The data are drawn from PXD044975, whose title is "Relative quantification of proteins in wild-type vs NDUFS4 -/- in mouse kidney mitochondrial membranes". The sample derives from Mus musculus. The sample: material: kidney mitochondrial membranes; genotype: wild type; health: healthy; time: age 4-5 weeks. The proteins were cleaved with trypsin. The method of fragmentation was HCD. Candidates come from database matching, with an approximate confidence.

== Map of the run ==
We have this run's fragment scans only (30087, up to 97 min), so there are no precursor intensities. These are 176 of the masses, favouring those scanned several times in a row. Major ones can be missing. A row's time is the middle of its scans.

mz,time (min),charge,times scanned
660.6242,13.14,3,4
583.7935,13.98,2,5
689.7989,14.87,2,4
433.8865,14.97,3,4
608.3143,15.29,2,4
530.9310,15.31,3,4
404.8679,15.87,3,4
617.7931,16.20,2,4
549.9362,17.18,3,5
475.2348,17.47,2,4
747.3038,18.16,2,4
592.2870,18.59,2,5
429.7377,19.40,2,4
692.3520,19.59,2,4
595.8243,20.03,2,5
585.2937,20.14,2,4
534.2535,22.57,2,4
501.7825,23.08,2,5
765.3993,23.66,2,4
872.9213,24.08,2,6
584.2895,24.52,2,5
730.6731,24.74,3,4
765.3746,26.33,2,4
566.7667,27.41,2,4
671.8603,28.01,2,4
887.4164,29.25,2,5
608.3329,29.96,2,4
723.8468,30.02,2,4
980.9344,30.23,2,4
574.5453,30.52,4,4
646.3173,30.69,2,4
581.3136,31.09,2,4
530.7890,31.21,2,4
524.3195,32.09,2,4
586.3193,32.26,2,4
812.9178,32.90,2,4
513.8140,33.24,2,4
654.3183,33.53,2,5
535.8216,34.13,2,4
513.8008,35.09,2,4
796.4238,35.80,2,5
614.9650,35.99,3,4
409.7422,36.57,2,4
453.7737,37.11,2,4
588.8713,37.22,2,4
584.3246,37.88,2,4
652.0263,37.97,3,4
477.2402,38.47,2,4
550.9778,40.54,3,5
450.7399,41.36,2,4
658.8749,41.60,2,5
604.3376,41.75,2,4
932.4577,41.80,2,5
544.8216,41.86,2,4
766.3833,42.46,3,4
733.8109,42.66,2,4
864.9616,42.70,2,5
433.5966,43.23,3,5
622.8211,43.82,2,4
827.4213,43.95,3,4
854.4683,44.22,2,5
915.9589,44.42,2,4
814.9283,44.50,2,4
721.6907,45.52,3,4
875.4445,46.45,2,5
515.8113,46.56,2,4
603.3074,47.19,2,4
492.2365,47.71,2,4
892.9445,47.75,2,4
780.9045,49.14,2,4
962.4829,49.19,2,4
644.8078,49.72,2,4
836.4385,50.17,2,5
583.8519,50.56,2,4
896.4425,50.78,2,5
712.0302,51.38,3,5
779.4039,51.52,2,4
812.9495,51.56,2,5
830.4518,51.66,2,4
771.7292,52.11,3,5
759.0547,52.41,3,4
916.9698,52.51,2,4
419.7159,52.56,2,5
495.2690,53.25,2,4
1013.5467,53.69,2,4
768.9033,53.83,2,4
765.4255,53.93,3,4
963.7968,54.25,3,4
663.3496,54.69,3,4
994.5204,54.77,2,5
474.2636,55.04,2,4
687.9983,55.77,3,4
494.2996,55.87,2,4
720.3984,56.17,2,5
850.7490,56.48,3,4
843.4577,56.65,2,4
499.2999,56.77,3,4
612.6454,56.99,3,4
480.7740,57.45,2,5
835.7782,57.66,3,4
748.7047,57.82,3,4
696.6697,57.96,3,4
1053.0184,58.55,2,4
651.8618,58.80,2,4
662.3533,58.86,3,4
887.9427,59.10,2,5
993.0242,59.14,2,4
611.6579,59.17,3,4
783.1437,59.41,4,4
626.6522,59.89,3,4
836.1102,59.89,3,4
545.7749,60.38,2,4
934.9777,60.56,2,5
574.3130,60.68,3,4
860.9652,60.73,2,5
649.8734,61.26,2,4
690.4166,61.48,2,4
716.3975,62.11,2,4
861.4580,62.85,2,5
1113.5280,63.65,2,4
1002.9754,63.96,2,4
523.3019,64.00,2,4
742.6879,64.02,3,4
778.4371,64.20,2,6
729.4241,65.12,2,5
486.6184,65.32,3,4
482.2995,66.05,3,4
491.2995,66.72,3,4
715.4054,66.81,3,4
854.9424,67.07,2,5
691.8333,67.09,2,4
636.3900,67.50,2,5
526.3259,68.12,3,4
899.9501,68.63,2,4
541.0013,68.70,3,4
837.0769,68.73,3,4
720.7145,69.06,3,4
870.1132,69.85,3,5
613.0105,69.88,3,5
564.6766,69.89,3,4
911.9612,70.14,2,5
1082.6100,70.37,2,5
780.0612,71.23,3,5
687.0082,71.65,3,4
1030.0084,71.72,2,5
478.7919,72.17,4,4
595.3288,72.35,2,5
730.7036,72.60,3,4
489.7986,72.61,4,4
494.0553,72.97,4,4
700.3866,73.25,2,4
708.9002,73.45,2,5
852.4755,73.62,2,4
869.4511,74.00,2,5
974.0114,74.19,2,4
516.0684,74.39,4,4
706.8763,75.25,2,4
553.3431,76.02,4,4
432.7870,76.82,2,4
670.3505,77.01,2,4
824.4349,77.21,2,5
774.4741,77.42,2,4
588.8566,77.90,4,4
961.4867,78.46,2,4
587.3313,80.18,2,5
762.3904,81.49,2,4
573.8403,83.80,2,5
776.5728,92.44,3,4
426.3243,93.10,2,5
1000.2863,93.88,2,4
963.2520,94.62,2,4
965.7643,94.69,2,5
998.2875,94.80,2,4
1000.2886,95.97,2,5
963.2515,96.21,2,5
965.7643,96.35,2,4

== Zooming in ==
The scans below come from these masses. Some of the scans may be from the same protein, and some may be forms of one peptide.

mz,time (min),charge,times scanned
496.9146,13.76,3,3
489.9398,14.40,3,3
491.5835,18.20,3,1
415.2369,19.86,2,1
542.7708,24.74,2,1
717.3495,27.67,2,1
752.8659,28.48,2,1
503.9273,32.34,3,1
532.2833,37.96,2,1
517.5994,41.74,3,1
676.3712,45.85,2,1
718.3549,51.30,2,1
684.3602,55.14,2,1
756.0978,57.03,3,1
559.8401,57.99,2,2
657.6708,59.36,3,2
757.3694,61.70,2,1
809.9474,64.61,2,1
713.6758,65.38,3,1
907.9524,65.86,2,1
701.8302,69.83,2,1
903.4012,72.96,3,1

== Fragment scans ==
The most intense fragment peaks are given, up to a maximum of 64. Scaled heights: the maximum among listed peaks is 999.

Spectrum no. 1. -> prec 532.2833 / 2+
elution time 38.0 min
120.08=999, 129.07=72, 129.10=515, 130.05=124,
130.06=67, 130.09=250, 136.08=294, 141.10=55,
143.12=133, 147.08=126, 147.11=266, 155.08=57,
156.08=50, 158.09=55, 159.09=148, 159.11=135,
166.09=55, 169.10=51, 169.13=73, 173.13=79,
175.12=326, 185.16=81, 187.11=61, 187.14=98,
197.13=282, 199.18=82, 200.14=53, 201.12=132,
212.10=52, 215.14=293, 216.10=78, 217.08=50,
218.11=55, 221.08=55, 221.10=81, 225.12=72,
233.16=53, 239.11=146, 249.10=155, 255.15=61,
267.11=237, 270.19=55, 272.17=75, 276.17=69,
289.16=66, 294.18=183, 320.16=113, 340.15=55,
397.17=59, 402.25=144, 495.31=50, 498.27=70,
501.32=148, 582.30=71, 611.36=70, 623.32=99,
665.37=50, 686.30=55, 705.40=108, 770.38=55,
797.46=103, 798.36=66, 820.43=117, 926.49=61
Ions assigned: 147.11 (y1); 294.18 (y2); 498.27 (y4); 611.36 (y5); 797.46 (y7); 926.49 (y8); 267.11 (b2); 623.32 (b6); 770.38 (b7); 129.10 (y1-H2O); 130.09 (y1-NH3); 276.17 (y2-H2O); 249.10 (b2-H2O); 239.11 (a2); 120.08 (Imm-F)
Peptide call: HESVLGFFK (99%)
Source protein: Solute carrier family 25 member 45 (Slc25a45, Q8CFJ7)

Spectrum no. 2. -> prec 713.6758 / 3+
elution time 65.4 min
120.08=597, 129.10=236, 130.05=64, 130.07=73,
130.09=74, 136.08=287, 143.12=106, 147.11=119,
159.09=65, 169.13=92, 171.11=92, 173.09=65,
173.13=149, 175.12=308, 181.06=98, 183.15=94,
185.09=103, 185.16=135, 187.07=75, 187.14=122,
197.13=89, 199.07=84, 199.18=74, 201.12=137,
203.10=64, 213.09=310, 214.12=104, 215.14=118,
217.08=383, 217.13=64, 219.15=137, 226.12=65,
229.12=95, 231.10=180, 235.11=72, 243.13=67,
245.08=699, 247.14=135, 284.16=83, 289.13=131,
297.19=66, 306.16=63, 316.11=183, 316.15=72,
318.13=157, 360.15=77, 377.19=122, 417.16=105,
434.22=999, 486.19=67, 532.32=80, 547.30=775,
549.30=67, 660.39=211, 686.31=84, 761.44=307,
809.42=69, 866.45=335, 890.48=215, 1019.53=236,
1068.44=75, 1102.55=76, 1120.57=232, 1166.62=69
Ions assigned: 175.12 (y1); 306.16 (y2); 377.19 (y3); 434.22 (y4); 547.30 (y5); 660.39 (y6); 761.44 (y7); 890.48 (y8); 1019.53 (y9); 1120.57 (y10); 245.08 (b2); 316.11 (b3); 417.16 (b4); 289.13 (y2-NH3); 1102.55 (y10-H2O); 809.42 (y15-H2O(2+)); 486.19 (b5-H2O); 686.31 (b7-H2O); 217.08 (a2); 143.12 (int(LG-CO)); 171.11 (int(LG)); 173.09 (int(AT)); 173.13 (int(SL-CO)); 187.14 (int(IT-CO)); 197.13 (int(IT-H2O)); 201.12 (int(SL)); 203.10 (int(TE-CO)); 213.09 (int(TE-H2O)); 215.14 (int(IT)); 229.12 (int(LD)); 231.10 (int(TE))
Peptide call: DEATSSLDSITEETILGAMR (99%)
Source protein: Iron-sulfur clusters transporter ABCB7, mitochondrial (Abcb7, Q61102)

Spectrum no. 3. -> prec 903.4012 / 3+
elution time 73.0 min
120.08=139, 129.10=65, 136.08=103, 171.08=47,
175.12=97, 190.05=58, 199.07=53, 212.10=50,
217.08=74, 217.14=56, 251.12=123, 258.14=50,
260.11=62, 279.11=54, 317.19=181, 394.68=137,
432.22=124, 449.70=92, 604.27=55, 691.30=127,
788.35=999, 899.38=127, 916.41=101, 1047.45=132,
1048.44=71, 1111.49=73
Ions assigned: 175.12 (y1); 691.30 (y6); 394.68 (y7(2+)); 788.35 (b7); 899.38 (b8-H2O); 199.07 (int(SE-H2O)); 212.10 (int(GPG)); 217.08 (int(SE)); 258.14 (int(LGS))
Peptide call: ELSESNQEELGSQVMAEGPGESQDR selected as M+2 (60%); else other (40%)
Source protein: Nucleosome assembly protein 1-like 2 (Nap1l2, P51860), if the peptide is right

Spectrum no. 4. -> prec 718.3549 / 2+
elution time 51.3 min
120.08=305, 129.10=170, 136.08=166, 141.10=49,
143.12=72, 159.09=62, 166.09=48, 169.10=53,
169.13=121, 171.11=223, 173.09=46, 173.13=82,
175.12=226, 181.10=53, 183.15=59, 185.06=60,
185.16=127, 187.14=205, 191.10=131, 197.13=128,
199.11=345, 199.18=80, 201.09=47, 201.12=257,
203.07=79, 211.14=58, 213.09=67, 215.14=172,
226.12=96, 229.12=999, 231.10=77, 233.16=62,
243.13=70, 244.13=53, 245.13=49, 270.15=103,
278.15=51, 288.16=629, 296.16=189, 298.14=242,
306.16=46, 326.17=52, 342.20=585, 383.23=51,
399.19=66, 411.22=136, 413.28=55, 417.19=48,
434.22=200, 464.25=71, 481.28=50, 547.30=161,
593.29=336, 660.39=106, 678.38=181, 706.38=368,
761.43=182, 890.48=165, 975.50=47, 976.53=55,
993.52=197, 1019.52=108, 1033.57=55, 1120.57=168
Compared with scan 2, this peptide measures about 703.31 Da lighter. Recurring here: that scan's y2, y4, y5, y6, y7, y8, y9 and y10.
Ions assigned: 175.12 (y1); 306.16 (y2); 434.22 (y4); 547.30 (y5); 660.39 (y6); 761.43 (y7); 890.48 (y8); 1019.52 (y9); 1120.57 (y10); 203.07 (b2); 417.19 (b4); 185.06 (b2-H2O); 298.14 (b3-H2O); 399.19 (b4-H2O); 288.16 (a3)
Peptide call: DSITEETILGAMR (90%)
Source protein: Iron-sulfur clusters transporter ABCB7, mitochondrial (Abcb7, Q61102)

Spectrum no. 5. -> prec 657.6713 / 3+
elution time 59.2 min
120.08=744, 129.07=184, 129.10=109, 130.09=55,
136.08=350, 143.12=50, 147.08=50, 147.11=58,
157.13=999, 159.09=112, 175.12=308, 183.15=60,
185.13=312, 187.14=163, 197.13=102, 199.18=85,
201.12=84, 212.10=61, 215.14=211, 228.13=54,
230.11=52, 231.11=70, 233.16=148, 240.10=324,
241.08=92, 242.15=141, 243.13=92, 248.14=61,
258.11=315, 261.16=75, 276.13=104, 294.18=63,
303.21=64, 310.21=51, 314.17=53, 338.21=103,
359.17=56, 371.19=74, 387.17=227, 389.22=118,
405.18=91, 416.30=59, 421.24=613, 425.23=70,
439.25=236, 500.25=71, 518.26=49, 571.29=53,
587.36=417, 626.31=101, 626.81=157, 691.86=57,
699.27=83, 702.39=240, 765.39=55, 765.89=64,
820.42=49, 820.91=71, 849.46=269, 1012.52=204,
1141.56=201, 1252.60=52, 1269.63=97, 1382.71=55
Ions assigned: 175.12 (y1); 303.21 (y2); 416.30 (y3); 587.36 (y5); 294.18 (y5(2+)); 849.46 (y7); 425.23 (y7(2+)); 1012.52 (y8); 1141.56 (y9); 571.29 (y9(2+)); 1382.71 (y11); 691.86 (y11(2+)); 765.39 (y12(2+)); 185.13 (b2); 314.17 (b3); 702.39 (b6); 1269.63 (b10); 626.31 (y10-H2O(2+)); 626.81 (y10-NH3(2+)); 820.42 (y13-H2O(2+)); 820.91 (y13-NH3(2+)); 1252.60 (b10-NH3); 157.13 (a2); 215.14 (int(LE-CO)); 228.13 (int(NL)); 233.16 (int(FL-CO)); 240.10 (int(EQ-H2O)); 242.15 (int(LQ)); 243.13 (int(LE)); 248.14 (int(QF-CO)); 258.11 (int(EQ)); 261.16 (int(FL)); 276.13 (int(QF)); 371.19 (int(LEQ)); 387.17 (int(EQF-H2O)); 389.22 (int(QFL)); 405.18 (int(EQF)); 518.26 (int(LEQF)); 120.08 (Imm-F); 136.08 (Imm-Y); 765.89 (y12(2+) iso1)
Peptide call: ALEQFLQEYFDGNLKR (99%)
Source protein: Protein disulfide-isomerase A3 (Pdia3, P27773)

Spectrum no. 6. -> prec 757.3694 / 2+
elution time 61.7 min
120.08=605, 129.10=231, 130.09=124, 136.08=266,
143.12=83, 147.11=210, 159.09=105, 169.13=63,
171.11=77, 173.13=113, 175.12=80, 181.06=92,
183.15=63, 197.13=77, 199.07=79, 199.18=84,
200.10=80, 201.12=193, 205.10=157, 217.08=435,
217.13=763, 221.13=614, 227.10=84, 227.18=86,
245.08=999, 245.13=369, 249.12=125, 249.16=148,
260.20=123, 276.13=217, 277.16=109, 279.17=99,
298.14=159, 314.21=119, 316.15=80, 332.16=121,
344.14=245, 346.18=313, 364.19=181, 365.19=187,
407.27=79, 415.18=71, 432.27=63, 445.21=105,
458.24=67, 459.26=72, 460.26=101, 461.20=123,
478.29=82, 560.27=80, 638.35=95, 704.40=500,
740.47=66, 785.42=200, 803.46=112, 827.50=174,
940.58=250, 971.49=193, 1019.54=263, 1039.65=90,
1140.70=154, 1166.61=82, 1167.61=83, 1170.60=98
Ions assigned: 147.11 (y1); 260.20 (y2); 638.35 (y5); 785.42 (y6); 971.49 (y7); 1170.60 (y9); 245.08 (b2); 344.14 (b3); 415.18 (b4); 129.10 (y1-H2O); 130.09 (y1-NH3); 217.08 (a2); 316.15 (a3); 120.08 (Imm-F); 136.08 (Imm-Y); 159.09 (Imm-W)
Peptide call: DEVAQWFTNYLK (99%)
Source protein: Mitochondrial amidoxime reducing component 2 (Mtarc2, Q922Q1)

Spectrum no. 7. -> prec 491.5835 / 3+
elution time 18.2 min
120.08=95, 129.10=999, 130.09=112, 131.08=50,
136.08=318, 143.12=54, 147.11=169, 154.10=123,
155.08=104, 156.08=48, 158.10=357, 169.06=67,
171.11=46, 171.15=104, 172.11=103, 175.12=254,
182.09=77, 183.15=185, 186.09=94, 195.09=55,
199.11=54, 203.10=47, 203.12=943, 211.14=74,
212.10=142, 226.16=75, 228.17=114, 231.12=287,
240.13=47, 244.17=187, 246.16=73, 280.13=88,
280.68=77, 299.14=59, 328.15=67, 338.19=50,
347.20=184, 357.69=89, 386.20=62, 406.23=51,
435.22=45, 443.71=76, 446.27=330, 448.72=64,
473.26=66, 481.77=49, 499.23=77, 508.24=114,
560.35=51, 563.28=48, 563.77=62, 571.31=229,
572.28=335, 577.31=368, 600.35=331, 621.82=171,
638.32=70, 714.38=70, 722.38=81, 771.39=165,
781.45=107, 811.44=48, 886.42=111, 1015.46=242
Ions assigned: 175.12 (y1); 246.16 (y2); 347.20 (y3); 446.27 (y4); 577.31 (y5); 357.69 (y6(2+)); 771.39 (y7); 386.20 (y7(2+)); 886.42 (y8); 443.71 (y8(2+)); 1015.46 (y9); 508.24 (y9(2+)); 572.28 (y10(2+)); 621.82 (y11(2+)); 231.12 (b2); 448.72 (b8(2+)); 563.77 (b10(2+)); 499.23 (y9-H2O(2+)); 563.28 (y10-H2O(2+)); 203.12 (a2); 195.09 (int(GH)); 228.17 (int(VK))
Peptide call: MVVKEDGHMVTAR (99%)
Source protein: Mitochondrial amidoxime reducing component 2 (Mtarc2, Q922Q1)

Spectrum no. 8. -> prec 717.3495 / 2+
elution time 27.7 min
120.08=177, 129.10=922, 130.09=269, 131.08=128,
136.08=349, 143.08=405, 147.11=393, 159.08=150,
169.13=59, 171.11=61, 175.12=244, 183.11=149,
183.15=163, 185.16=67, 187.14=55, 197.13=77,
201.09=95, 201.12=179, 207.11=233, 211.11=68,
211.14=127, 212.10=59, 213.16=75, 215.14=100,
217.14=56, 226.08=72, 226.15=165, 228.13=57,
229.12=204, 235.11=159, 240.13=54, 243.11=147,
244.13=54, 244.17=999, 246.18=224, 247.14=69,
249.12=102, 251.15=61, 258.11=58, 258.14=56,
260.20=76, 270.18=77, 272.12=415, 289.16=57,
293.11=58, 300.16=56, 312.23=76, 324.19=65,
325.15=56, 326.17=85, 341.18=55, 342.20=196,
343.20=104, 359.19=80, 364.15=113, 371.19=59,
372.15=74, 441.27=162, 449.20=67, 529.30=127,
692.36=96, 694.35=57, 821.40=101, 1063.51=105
Ions assigned: 147.11 (y1); 244.17 (y2); 359.19 (y3); 692.36 (y6); 821.40 (y7); 1063.51 (y9); 143.08 (b2); 272.12 (b3); 371.19 (b4); 129.10 (y1-H2O); 130.09 (y1-NH3); 226.15 (y2-H2O); 341.18 (y3-H2O); 244.13 (a3); 343.20 (a4); 300.16 (int(AEV)); 326.17 (int(LDP)); 372.15 (int(NQE)); 449.20 (int(YGLD)); 136.08 (Imm-Y)
Peptide call: AAEVNQEYGLDPK (99%)
Source protein: Fumarate hydratase, mitochondrial (Fh, P97807)

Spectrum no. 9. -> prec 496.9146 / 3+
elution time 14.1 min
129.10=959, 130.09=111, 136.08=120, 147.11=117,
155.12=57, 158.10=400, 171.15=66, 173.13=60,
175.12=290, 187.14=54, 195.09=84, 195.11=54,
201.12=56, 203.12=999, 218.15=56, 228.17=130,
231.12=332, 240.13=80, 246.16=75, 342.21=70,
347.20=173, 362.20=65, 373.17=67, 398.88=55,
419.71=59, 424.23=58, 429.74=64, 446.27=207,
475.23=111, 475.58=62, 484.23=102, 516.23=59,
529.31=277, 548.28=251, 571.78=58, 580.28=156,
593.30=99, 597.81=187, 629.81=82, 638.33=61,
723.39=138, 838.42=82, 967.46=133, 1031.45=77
Relative to scan 7, the neutral mass is about 15.99 Da heavier. The peaks in common include that scan's b2, y1, y2, y3 and y4. Moved by the same mass, divided by the ion's charge: scan 7's b10(2+) to 571.78, y5 to 593.30, y9 to 1031.45, y9(2+) to 516.23, y10(2+) to 580.28.
Ions assigned: 175.12 (y1); 246.16 (y2); 347.20 (y3); 446.27 (y4); 593.30 (y5); 1031.45 (y9); 516.23 (y9(2+)); 580.28 (y10(2+)); 629.81 (y11(2+)); 231.12 (b2); 571.78 (b10(2+)); 529.31 (y5-CH4SO); 723.39 (y7-CH4SO); 838.42 (y8-CH4SO); 967.46 (y9-CH4SO); 484.23 (y9-CH4SO(2+)); 548.28 (y10-CH4SO(2+)); 597.81 (y11-CH4SO(2+)); 203.12 (a2); 475.58 (precursor-CH4SO(3+)); 373.17 (int(KED))
Peptide call: MVVKEDGHM(+15.99)VTAR (99%)
Source protein: Mitochondrial amidoxime reducing component 2 (Mtarc2, Q922Q1)

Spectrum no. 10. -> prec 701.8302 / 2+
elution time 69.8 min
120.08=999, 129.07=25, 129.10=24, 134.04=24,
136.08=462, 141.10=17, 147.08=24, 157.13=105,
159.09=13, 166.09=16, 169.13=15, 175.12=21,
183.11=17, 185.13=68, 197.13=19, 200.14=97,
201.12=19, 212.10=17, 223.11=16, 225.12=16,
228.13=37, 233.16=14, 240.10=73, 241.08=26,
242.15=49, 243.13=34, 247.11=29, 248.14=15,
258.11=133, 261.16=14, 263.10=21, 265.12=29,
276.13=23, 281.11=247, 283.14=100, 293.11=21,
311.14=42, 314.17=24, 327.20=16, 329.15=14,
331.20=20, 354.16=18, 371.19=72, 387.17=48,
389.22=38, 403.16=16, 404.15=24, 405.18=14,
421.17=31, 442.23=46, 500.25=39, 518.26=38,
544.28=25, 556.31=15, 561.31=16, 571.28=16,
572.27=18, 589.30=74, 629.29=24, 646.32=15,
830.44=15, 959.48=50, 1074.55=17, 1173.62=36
Against scan 5, this peptide measures about 568.35 Da lighter. The peaks in common include that scan's b2 and b3. Shifted by that mass: that scan's y7 to 281.11 (y2 here).
Ions assigned: 134.04 (y1); 281.11 (y2); 185.13 (b2); 314.17 (b3); 442.23 (b4); 589.30 (b5); 830.44 (b7); 959.48 (b8); 263.10 (y2-H2O); 571.28 (b5-H2O); 572.27 (b5-NH3); 157.13 (a2); 225.12 (int(LE-H2O)); 233.16 (int(FL-CO)); 240.10 (int(EQ-H2O)); 242.15 (int(LQ)); 243.13 (int(LE)); 248.14 (int(QF-CO)); 258.11 (int(EQ)); 261.16 (int(FL)); 265.12 (int(EY-CO)); 276.13 (int(QF)); 283.14 (int(YF-CO)); 293.11 (int(EY)); 311.14 (int(YF)); 371.19 (int(LEQ)); 387.17 (int(EQF-H2O)); 389.22 (int(QFL)); 403.16 (int(QEY-H2O)); 405.18 (int(EQF)); 421.17 (int(QEY)); 518.26 (int(LEQF)); 120.08 (Imm-F); 136.08 (Imm-Y)
Peptide call: ALEQFLQEYFD (99%)
Source protein: Protein disulfide-isomerase A3 (Pdia3, P27773)

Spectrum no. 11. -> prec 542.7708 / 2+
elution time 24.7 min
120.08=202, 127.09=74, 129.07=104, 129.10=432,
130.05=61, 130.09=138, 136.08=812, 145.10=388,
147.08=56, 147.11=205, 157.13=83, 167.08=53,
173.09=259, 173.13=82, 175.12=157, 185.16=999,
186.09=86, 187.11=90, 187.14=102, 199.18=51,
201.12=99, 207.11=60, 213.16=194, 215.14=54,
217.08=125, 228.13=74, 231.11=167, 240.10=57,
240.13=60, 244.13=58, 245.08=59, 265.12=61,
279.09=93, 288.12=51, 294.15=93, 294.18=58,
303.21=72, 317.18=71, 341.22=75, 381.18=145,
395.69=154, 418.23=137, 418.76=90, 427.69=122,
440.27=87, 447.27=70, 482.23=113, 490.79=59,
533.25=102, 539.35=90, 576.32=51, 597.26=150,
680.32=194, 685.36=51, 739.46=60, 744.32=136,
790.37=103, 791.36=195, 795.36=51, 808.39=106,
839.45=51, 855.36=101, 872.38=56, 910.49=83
Ions assigned: 147.11 (y1); 294.15 (y2); 381.18 (y3); 482.23 (y4); 597.26 (y5); 744.32 (y6); 872.38 (y7); 213.16 (b2); 341.22 (b3); 129.10 (y1-H2O); 130.09 (y1-NH3); 317.18 (y3-CH4SO); 418.23 (y4-CH4SO); 533.25 (y5-CH4SO); 680.32 (y6-CH4SO); 855.36 (y7-NH3); 427.69 (y7-H2O(2+)); 185.16 (a2); 120.08 (Imm-F)
Peptide call: LVQFDTSM(+15.99)K (99%)
Source protein: Mitochondrial amidoxime reducing component 2 (Mtarc2, Q922Q1)

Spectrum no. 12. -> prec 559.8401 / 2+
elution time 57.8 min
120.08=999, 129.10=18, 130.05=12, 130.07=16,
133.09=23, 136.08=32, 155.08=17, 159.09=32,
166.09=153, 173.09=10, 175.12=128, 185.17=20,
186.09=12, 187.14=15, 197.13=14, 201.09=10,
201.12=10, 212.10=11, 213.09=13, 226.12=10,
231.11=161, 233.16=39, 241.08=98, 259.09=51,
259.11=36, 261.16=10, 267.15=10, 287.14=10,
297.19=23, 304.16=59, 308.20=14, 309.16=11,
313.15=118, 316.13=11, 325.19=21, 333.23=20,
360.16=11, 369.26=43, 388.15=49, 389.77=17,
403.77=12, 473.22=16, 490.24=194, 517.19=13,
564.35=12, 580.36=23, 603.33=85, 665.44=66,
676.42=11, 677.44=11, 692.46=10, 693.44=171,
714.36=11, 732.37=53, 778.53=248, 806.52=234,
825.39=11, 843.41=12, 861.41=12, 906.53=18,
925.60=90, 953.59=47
Ions assigned: 166.09 (y1); 313.15 (y2); 906.53 (y8); 369.26 (b3); 580.36 (b6); 693.44 (b7); 806.52 (b8); 403.77 (b8(2+)); 953.59 (b9); 676.42 (b7-NH3); 185.17 (a2); 665.44 (a7); 778.53 (a8); 925.60 (a9); 155.08 (int(PG)); 212.10 (int(PGG)); 233.16 (int(LF-CO)); 261.16 (int(LF)); 325.19 (int(PGGL)); 120.08 (Imm-F)
Peptide call: VLRPGGLLFF (99%)
Source protein: Thiol S-methyltransferase TMT1B (Tmt1b, Q9DD20)

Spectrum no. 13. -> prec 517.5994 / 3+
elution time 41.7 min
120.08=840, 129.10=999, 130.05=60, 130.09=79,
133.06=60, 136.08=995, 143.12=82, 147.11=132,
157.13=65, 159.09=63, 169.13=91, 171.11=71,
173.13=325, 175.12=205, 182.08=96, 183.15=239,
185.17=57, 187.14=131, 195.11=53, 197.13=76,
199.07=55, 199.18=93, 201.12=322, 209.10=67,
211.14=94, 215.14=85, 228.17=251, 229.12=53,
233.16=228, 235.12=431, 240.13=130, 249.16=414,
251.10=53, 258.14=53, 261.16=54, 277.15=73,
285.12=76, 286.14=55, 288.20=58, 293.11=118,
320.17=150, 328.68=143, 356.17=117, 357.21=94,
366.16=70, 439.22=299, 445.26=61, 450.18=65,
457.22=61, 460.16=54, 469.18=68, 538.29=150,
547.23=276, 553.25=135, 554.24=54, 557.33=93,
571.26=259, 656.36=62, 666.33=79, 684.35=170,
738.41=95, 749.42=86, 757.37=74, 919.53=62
Ions assigned: 182.08 (y1); 439.22 (y3); 538.29 (y4); 738.41 (y6); 356.17 (b3); 457.22 (b4); 229.12 (b4(2+)); 571.26 (b5); 286.14 (b5(2+)); 684.35 (b6); 293.11 (y2-H2O); 553.25 (b5-H2O); 554.24 (b5-NH3); 666.33 (b6-H2O); 357.21 (int(VKE)); 120.08 (Imm-F); 136.08 (Imm-Y)
Peptide call: FAHTNIESLVKEY (99%)
Source protein: Protein disulfide-isomerase A3 (Pdia3, P27773)

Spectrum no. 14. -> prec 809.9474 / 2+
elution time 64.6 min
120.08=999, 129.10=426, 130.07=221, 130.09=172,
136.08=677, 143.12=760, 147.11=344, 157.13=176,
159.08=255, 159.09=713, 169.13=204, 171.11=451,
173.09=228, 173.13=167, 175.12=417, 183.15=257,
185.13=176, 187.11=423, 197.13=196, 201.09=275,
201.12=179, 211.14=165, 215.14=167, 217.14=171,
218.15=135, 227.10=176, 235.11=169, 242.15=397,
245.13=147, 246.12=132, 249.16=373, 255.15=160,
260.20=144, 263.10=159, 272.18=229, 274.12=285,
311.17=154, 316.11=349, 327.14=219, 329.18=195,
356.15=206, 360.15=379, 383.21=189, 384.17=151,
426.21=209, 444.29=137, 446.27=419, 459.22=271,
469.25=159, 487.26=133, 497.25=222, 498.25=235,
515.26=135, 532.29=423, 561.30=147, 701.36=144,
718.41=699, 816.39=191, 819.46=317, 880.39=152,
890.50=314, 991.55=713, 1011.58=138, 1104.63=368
Ions assigned: 147.11 (y1); 260.20 (y2); 718.41 (y6); 819.46 (y7); 890.50 (y8); 991.55 (y9); 1104.63 (y10); 171.11 (b2); 242.15 (b3); 329.18 (b4); 515.26 (b5); 129.10 (y1-H2O); 130.09 (y1-NH3); 311.17 (b4-H2O); 497.25 (b5-H2O); 143.12 (a2); 487.26 (a5); 360.15 (int(PFD)); 459.22 (int(PFDV)); 120.08 (Imm-F); 159.09 (Imm-W)
Peptide call: GIASWITATPFDVIK (99%)
Source protein: Solute carrier family 25 member 45 (Slc25a45, Q8CFJ7)

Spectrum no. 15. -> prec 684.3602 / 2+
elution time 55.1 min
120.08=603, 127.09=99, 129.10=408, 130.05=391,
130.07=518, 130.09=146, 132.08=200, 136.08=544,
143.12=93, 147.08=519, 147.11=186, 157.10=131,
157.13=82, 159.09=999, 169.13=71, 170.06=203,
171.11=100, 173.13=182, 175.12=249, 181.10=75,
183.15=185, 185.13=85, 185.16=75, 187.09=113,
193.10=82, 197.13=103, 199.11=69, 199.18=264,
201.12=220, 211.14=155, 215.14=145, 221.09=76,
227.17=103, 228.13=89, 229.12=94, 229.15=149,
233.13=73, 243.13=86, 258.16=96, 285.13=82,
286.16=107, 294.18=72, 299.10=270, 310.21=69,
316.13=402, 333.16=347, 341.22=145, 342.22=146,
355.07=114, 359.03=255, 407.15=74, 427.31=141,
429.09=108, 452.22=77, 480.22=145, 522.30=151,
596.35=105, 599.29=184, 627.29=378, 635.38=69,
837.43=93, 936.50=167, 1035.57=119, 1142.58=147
Ions assigned: 147.08 (y1); 333.16 (y2); 228.13 (b2); 480.22 (b4); 627.29 (b5); 837.43 (b7); 936.50 (b8); 1035.57 (b9); 130.05 (y1-NH3); 316.13 (y2-NH3); 452.22 (a4); 599.29 (a5); 310.21 (int(PLV)); 120.08 (Imm-F); 159.09 (Imm-W)
Peptide call: LNDHFPLVVWQ (99%)
Source protein: Fumarate hydratase, mitochondrial (Fh, P97807)

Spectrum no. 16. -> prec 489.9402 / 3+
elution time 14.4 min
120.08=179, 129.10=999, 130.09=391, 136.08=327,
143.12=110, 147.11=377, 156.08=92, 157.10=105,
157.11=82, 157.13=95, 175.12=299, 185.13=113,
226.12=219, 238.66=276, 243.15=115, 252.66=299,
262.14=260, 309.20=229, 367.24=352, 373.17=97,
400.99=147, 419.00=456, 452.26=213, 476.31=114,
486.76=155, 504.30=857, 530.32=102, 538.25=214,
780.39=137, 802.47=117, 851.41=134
Ions assigned: 147.11 (y1); 262.14 (y2); 538.25 (y4); 780.39 (y6); 367.24 (b3); 504.30 (b4); 252.66 (b4(2+)); 309.20 (b5(2+)); 802.47 (b7); 129.10 (y1-H2O); 130.09 (y1-NH3); 373.17 (y3-H2O); 175.12 (b3-H2O(2+)); 476.31 (a4); 157.13 (int(LA-CO)); 185.13 (int(LA)); 243.15 (int(NK)); 120.08 (Imm-F)
Peptide call: RPLHLANKFEDK (99%)
Source protein: Protein disulfide-isomerase A3 (Pdia3, P27773)

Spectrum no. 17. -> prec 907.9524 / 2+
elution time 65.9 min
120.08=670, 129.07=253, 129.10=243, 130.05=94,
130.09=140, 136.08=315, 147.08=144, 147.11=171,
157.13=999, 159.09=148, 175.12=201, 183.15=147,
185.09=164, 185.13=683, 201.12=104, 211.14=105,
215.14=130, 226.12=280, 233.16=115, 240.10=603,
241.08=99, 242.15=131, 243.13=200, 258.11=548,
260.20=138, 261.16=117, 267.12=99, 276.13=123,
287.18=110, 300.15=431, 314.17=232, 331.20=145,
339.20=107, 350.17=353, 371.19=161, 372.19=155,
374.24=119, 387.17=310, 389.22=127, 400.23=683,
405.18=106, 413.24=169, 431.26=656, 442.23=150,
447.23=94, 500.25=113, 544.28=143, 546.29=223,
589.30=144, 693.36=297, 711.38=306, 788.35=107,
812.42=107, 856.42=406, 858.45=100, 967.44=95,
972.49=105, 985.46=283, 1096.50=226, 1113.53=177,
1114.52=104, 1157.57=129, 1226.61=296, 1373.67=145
Relative to scan 5, this peptide measures about 156.10 Da lighter. Shared peaks include scan 5's b2 and b3. Shifted by that mass: scan 5's y2 to 147.11 (y1 here), y3 to 260.20 (y2 here), y5 to 431.26 (y4 here), y7 to 693.36 (y6 here), y8 to 856.42 (y7 here).
Ions assigned: 147.11 (y1); 260.20 (y2); 374.24 (y3); 431.26 (y4); 546.29 (y5); 693.36 (y6); 856.42 (y7); 985.46 (y8); 1113.53 (y9); 1226.61 (y10); 1373.67 (y11); 185.13 (b2); 314.17 (b3); 442.23 (b4); 589.30 (b5); 129.10 (y1-H2O); 130.09 (y1-NH3); 967.44 (y8-H2O); 1096.50 (y9-NH3); 812.42 (b7-H2O); 157.13 (a2); 215.14 (int(LE-CO)); 233.16 (int(FL-CO)); 240.10 (int(EQ-H2O)); 242.15 (int(LQ)); 243.13 (int(LE)); 258.11 (int(EQ)); 261.16 (int(FL)); 276.13 (int(QF)); 371.19 (int(LEQ)); 387.17 (int(EQF-H2O)); 389.22 (int(QFL)); 405.18 (int(EQF)); 120.08 (Imm-F); 136.08 (Imm-Y)
Peptide call: ALEQFLQEYFDGNLK (99%)
Source protein: Protein disulfide-isomerase A3 (Pdia3, P27773)

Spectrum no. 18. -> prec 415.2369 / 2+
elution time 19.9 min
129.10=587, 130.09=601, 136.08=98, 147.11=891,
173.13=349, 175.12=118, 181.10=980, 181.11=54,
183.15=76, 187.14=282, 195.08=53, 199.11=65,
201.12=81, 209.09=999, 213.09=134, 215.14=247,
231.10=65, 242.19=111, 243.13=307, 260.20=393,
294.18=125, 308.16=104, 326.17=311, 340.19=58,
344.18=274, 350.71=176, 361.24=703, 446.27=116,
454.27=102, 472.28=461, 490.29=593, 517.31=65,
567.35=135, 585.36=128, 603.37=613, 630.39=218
Ions assigned: 147.11 (y1); 260.20 (y2); 361.24 (y3); 490.29 (y4); 603.37 (y5); 350.71 (y6(2+)); 340.19 (b3); 129.10 (y1-H2O); 130.09 (y1-NH3); 242.19 (y2-H2O); 472.28 (y4-H2O); 585.36 (y5-H2O); 209.09 (b2-H2O); 199.11 (a2); 187.14 (int(TL-CO)); 213.09 (int(ET-H2O)); 215.14 (int(TL)); 231.10 (int(ET)); 243.13 (int(LE)); 326.17 (int(LET-H2O)); 344.18 (int(LET))
Peptide call: EPLETLK (98%)
Source protein: Mitochondrial amidoxime reducing component 2 (Mtarc2, Q922Q1) (or a close relative)

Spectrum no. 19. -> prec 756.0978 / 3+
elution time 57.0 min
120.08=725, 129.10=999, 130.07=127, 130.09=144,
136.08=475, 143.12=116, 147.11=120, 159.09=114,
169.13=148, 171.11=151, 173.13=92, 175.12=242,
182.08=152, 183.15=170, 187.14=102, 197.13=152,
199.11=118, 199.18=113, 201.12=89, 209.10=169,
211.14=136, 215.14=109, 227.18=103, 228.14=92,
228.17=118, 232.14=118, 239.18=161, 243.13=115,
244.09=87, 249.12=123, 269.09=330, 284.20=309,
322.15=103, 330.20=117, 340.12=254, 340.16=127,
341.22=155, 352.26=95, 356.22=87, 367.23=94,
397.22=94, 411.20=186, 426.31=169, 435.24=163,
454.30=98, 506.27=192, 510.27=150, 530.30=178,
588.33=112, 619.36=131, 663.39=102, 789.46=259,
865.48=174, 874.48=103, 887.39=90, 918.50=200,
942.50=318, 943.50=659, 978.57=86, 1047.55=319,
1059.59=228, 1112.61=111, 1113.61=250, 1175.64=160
Ions assigned: 175.12 (y1); 435.24 (y3); 506.27 (y4); 619.36 (y5); 789.46 (y7); 918.50 (y8); 1047.55 (y9); 1175.64 (y10); 588.33 (y10(2+)); 340.16 (b3); 411.20 (b4); 510.27 (b5); 865.48 (b8); 978.57 (b9); 322.15 (b3-H2O); 284.20 (int(AVL)); 356.22 (int(LLE)); 136.08 (Imm-Y)
Peptide call: TTHAVLLEIIKEEGLLAPYR (99%)
Source protein: Peroxisomal membrane protein PMP34 (Slc25a17, O70579)

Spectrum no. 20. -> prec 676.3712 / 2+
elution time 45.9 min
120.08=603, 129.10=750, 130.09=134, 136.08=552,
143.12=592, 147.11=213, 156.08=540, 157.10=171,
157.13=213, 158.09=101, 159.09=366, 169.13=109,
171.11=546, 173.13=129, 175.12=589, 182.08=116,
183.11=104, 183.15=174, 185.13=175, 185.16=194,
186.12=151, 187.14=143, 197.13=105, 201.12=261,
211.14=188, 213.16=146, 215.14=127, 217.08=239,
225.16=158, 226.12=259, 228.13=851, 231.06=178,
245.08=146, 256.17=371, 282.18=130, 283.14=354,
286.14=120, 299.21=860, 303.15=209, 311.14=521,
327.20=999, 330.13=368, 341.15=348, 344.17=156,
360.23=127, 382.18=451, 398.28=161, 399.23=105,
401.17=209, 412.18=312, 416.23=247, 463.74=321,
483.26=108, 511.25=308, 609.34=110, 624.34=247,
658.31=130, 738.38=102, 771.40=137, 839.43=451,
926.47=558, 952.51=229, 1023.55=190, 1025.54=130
Ions assigned: 156.08 (y1); 303.15 (y2); 416.23 (y3); 926.47 (y8); 463.74 (y8(2+)); 1025.54 (y9); 171.11 (b2); 228.13 (b3); 327.20 (b4); 143.12 (a2); 299.21 (a4); 256.17 (int(VGV)); 286.14 (int(DAV)); 341.15 (int(PQD)); 360.23 (int(VLF)); 399.23 (int(DAVL)); 412.18 (int(PQDA)); 511.25 (int(PQDAV)); 624.34 (int(PQDAVL)); 120.08 (Imm-F)
Peptide call: AVGVVPQDAVLFH (99%)
Source protein: Iron-sulfur clusters transporter ABCB7, mitochondrial (Abcb7, Q61102)

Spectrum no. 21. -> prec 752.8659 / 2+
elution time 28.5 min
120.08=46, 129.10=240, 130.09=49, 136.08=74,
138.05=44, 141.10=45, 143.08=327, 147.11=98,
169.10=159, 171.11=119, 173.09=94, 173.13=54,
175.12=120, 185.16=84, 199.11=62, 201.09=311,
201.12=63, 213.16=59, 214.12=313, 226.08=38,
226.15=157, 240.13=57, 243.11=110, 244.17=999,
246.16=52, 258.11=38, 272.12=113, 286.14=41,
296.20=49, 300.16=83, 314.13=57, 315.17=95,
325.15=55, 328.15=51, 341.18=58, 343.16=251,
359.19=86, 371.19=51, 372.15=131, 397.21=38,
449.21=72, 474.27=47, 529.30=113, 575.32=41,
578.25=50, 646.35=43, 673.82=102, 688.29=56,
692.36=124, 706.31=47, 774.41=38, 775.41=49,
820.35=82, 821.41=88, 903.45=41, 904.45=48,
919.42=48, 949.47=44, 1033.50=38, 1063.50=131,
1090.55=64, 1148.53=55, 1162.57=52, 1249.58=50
Relative to scan 8, the neutral mass is about 71.03 Da heavier. The peaks in common include that scan's b2, y1, y2, y3, y6, y7 and y9. Shifted by that mass: that scan's b3 to 343.16 (b4 here).
Ions assigned: 147.11 (y1); 244.17 (y2); 359.19 (y3); 529.30 (y5); 692.36 (y6); 821.41 (y7); 949.47 (y8); 1063.50 (y9); 1162.57 (y10); 143.08 (b2); 214.12 (b3); 343.16 (b4); 129.10 (y1-H2O); 130.09 (y1-NH3); 226.15 (y2-H2O); 341.18 (y3-H2O); 325.15 (b4-H2O); 315.17 (a4); 171.11 (int(GL)); 173.09 (int(AE-CO)); 201.09 (int(AE)); 243.11 (int(NQ)); 258.11 (int(QE)); 272.12 (int(AAE)); 286.14 (int(GLD)); 300.16 (int(AEV)); 371.19 (int(AAEV)); 372.15 (int(NQE)); 449.21 (int(YGLD)); 136.08 (Imm-Y)
Peptide call: AAAEVNQEYGLDPK (99%)
Source protein: Fumarate hydratase, mitochondrial (Fh, P97807)

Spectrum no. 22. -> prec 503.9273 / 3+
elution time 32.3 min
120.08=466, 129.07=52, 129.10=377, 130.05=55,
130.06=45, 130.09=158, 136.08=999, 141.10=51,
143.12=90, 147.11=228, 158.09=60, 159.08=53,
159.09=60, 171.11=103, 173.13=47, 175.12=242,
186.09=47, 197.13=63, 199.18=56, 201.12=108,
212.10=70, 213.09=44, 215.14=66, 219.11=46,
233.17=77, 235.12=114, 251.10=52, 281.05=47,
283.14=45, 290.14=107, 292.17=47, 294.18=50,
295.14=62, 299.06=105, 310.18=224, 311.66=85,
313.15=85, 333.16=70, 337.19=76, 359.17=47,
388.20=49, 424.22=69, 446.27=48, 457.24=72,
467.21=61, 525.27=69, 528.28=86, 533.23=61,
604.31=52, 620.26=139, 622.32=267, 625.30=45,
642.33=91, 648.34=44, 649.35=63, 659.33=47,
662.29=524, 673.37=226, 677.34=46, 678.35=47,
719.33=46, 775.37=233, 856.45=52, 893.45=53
Ions assigned: 147.11 (y1); 310.18 (y2); 424.22 (y3); 525.27 (y4); 622.32 (y5); 311.66 (y5(2+)); 662.29 (b5); 775.37 (b6); 129.10 (y1-H2O); 130.09 (y1-NH3); 292.17 (y2-H2O); 604.31 (y5-H2O); 295.14 (int(PTN-H2O)); 313.15 (int(PTN)); 120.08 (Imm-F); 136.08 (Imm-Y)
Peptide call: FRNEDIIPTNYK (99%)
Source protein: Peroxisomal membrane protein PMP34 (Slc25a17, O70579)

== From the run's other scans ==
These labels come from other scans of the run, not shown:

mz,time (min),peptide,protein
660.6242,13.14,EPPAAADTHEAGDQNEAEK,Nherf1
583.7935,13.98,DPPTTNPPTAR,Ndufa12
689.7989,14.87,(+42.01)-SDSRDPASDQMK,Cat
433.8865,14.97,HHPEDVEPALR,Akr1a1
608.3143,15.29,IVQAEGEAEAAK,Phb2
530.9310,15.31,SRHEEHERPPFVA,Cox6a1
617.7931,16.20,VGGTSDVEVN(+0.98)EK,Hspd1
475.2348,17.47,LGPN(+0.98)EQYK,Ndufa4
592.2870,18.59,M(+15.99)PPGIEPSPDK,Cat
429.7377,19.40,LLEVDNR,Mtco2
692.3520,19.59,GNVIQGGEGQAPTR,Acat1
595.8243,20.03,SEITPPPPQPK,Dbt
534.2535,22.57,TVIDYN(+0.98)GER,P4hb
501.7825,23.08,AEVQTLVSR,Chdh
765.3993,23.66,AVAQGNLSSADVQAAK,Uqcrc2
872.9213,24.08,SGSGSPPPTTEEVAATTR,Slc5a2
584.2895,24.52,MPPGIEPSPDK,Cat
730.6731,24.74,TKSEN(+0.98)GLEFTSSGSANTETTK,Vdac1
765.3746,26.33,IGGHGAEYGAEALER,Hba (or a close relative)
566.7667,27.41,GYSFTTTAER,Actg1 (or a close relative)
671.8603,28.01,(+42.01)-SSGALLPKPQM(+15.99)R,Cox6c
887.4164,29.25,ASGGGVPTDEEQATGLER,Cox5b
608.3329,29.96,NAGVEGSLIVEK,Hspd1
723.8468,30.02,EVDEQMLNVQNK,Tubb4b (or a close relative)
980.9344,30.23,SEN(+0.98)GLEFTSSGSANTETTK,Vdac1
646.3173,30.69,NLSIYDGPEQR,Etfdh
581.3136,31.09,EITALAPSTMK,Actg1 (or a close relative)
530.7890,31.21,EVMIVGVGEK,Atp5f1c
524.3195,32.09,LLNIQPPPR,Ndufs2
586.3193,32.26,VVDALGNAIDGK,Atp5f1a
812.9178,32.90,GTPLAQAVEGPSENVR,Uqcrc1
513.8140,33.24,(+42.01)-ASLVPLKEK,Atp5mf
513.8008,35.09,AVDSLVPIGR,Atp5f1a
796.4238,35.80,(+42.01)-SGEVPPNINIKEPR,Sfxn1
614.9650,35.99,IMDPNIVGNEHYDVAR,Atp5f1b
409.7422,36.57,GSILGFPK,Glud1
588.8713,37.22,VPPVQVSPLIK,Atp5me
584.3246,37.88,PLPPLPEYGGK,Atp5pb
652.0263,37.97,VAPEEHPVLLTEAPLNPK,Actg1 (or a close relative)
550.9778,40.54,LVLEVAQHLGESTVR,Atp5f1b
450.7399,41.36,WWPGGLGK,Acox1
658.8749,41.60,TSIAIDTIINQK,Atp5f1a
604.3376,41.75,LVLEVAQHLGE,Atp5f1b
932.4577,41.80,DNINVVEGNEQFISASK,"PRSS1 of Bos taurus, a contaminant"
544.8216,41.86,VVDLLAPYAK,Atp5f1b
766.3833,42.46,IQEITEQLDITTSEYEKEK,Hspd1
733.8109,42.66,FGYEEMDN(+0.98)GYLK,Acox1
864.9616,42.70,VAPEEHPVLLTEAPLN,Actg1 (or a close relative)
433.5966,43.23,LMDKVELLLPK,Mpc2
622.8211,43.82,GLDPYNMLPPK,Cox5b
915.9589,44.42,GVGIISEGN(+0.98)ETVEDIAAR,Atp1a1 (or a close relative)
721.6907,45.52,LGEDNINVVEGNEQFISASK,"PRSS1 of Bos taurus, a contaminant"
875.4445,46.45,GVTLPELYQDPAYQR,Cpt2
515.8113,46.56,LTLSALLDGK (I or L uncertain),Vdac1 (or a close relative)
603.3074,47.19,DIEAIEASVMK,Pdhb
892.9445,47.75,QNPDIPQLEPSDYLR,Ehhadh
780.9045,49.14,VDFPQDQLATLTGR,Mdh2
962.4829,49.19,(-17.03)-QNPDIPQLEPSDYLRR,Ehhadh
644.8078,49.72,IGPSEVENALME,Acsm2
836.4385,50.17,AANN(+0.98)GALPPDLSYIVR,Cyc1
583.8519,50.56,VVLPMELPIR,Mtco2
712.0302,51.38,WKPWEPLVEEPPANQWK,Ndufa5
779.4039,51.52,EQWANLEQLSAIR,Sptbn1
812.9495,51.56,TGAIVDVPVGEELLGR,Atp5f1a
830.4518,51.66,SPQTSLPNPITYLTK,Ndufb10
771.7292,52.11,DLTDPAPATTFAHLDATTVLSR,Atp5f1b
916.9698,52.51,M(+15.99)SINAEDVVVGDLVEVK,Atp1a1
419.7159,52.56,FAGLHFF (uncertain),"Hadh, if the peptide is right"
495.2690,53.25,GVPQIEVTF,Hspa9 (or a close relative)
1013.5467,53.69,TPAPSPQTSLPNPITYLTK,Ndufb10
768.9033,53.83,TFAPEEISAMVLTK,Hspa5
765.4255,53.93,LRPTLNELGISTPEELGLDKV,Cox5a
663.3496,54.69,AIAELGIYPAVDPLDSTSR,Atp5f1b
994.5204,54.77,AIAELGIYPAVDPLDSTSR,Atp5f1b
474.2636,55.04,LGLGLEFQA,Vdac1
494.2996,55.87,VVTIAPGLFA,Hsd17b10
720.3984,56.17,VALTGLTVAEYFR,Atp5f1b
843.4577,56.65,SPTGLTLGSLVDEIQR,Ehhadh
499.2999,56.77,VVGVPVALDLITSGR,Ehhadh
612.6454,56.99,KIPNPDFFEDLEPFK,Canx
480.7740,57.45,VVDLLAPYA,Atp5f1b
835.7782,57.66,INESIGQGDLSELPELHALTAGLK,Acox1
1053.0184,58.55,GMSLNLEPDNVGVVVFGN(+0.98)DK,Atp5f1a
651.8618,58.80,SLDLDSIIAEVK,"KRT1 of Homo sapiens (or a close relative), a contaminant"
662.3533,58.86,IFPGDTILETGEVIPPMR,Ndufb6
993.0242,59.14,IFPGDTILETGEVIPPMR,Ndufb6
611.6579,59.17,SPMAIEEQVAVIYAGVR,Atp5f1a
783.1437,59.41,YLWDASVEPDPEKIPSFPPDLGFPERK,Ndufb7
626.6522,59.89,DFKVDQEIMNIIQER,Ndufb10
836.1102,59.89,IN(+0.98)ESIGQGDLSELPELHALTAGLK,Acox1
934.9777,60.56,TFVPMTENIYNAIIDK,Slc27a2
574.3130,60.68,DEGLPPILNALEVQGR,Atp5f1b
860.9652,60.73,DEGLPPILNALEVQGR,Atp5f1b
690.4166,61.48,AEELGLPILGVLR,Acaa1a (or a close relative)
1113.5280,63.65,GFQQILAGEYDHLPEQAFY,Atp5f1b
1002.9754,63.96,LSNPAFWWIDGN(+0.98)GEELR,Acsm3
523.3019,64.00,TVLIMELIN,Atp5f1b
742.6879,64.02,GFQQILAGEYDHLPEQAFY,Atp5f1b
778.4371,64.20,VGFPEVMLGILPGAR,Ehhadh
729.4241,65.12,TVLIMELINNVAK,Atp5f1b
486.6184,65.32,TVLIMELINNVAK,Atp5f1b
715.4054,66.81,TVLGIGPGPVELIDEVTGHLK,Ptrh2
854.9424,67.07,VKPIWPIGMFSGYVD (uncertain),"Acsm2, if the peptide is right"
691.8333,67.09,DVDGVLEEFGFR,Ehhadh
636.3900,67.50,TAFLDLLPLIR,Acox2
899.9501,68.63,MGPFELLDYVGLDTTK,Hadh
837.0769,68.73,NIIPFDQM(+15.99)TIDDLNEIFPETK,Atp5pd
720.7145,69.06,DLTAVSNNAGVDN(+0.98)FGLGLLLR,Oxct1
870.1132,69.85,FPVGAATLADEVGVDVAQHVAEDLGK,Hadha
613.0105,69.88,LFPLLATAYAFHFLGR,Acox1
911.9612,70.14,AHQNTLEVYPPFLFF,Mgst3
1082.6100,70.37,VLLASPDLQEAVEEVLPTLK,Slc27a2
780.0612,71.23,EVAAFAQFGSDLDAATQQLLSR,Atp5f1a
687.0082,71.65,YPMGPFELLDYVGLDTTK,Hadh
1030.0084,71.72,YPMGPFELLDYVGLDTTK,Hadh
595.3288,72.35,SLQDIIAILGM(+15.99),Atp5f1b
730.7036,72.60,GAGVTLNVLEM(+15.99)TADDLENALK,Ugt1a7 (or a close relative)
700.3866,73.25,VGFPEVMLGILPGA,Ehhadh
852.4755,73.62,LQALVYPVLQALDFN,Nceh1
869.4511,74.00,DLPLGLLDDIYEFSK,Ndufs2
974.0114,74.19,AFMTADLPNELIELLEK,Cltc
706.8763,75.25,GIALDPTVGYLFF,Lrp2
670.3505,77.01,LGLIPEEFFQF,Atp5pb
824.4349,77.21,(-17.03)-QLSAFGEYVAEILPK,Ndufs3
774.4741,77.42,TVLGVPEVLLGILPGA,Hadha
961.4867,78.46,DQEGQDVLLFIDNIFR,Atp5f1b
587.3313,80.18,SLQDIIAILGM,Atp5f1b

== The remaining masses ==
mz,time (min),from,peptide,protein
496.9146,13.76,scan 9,MVVKEDGHM(+15.99)VTAR,Mtarc2
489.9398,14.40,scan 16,RPLHLANKFEDK,Pdia3
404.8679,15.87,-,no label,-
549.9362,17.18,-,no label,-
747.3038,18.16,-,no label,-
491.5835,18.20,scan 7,MVVKEDGHMVTAR,Mtarc2
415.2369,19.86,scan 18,EPLETLK,Mtarc2 (or a close relative)
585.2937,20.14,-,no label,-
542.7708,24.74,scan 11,LVQFDTSM(+15.99)K,Mtarc2
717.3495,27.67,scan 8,AAEVNQEYGLDPK,Fh
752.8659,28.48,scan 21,AAAEVNQEYGLDPK,Fh
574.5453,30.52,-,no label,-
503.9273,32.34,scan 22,FRNEDIIPTNYK,Slc25a17
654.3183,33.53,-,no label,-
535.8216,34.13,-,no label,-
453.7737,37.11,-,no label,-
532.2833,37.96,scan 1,HESVLGFFK,Slc25a45
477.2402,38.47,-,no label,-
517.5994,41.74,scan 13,FAHTNIESLVKEY,Pdia3
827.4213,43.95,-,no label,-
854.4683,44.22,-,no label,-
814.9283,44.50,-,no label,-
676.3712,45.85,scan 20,AVGVVPQDAVLFH,Abcb7
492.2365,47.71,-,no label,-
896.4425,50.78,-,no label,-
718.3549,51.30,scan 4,DSITEETILGAMR,Abcb7
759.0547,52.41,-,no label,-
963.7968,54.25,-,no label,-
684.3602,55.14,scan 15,LNDHFPLVVWQ,Fh
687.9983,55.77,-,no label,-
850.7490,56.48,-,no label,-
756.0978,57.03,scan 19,TTHAVLLEIIKEEGLLAPYR,Slc25a17
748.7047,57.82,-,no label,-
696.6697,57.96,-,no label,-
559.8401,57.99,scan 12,VLRPGGLLFF,Tmt1b
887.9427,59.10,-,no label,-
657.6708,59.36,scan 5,ALEQFLQEYFDGNLKR,Pdia3
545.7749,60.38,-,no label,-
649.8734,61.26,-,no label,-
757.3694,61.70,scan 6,DEVAQWFTNYLK,Mtarc2
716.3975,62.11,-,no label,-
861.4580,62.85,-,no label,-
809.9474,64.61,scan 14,GIASWITATPFDVIK,Slc25a45
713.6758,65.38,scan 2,DEATSSLDSITEETILGAMR,Abcb7
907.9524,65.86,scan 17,ALEQFLQEYFDGNLK,Pdia3
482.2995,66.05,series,"probably a PEG-type polymer or detergent, one of a series with steps of C2H4O",-
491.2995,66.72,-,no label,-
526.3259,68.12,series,"probably a PEG-type polymer or detergent, one of a series with steps of C2H4O",-
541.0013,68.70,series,"probably a PEG-type polymer or detergent, one of a series with steps of C2H4O",-
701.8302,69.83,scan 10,ALEQFLQEYFD,Pdia3
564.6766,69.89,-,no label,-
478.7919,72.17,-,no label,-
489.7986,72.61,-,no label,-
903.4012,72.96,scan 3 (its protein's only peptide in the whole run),ELSESNQEELGSQVMAEGPGESQDR selected as M+2 (uncertain),"Nap1l2, if the peptide is right (rests on one peptide)"
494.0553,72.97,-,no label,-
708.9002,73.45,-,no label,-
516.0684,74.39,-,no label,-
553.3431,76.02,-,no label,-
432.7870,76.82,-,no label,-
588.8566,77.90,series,"probably a PEG-type polymer or detergent, one of a series with steps of C2H4O",-
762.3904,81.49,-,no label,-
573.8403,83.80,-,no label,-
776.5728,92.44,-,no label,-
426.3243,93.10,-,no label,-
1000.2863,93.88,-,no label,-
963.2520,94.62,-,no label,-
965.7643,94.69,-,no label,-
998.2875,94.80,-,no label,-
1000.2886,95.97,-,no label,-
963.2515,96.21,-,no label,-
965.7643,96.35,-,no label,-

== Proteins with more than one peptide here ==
- Scans 1 and 14: 2 peptides of Solute carrier family 25 member 45 (Slc25a45, Q8CFJ7). These scans cover residues 49-57 and 212-226 of its 288 residues.
- Scans 2, 4 and 20: 3 peptides of Iron-sulfur clusters transporter ABCB7, mitochondrial (Abcb7, Q61102). These scans cover residues 547-559 and 633-652 of its 752 residues.
- Scans 5, 10, 13, 16 and 17: 5 peptides of Protein disulfide-isomerase A3 (Pdia3, P27773). These scans cover residues 184-196, 207-218 and 348-363 of its 505 residues.
- Scans 6, 7, 9, 11 and 18: 4 peptides of Mitochondrial amidoxime reducing component 2 (Mtarc2, Q922Q1). These scans cover residues 94-106, 162-173, 179-187 and 290-296 of its 338 residues. 1 of the peptides could also come from a close relative.
- Scans 8, 15 and 21: 3 peptides of Fumarate hydratase, mitochondrial (Fh, P97807). These scans cover residues 99-112 and 129-139 of its 507 residues.
- Scans 19 and 22: 2 peptides of Peroxisomal membrane protein PMP34 (Slc25a17, O70579). These scans cover residues 47-66 and 136-147 of its 307 residues.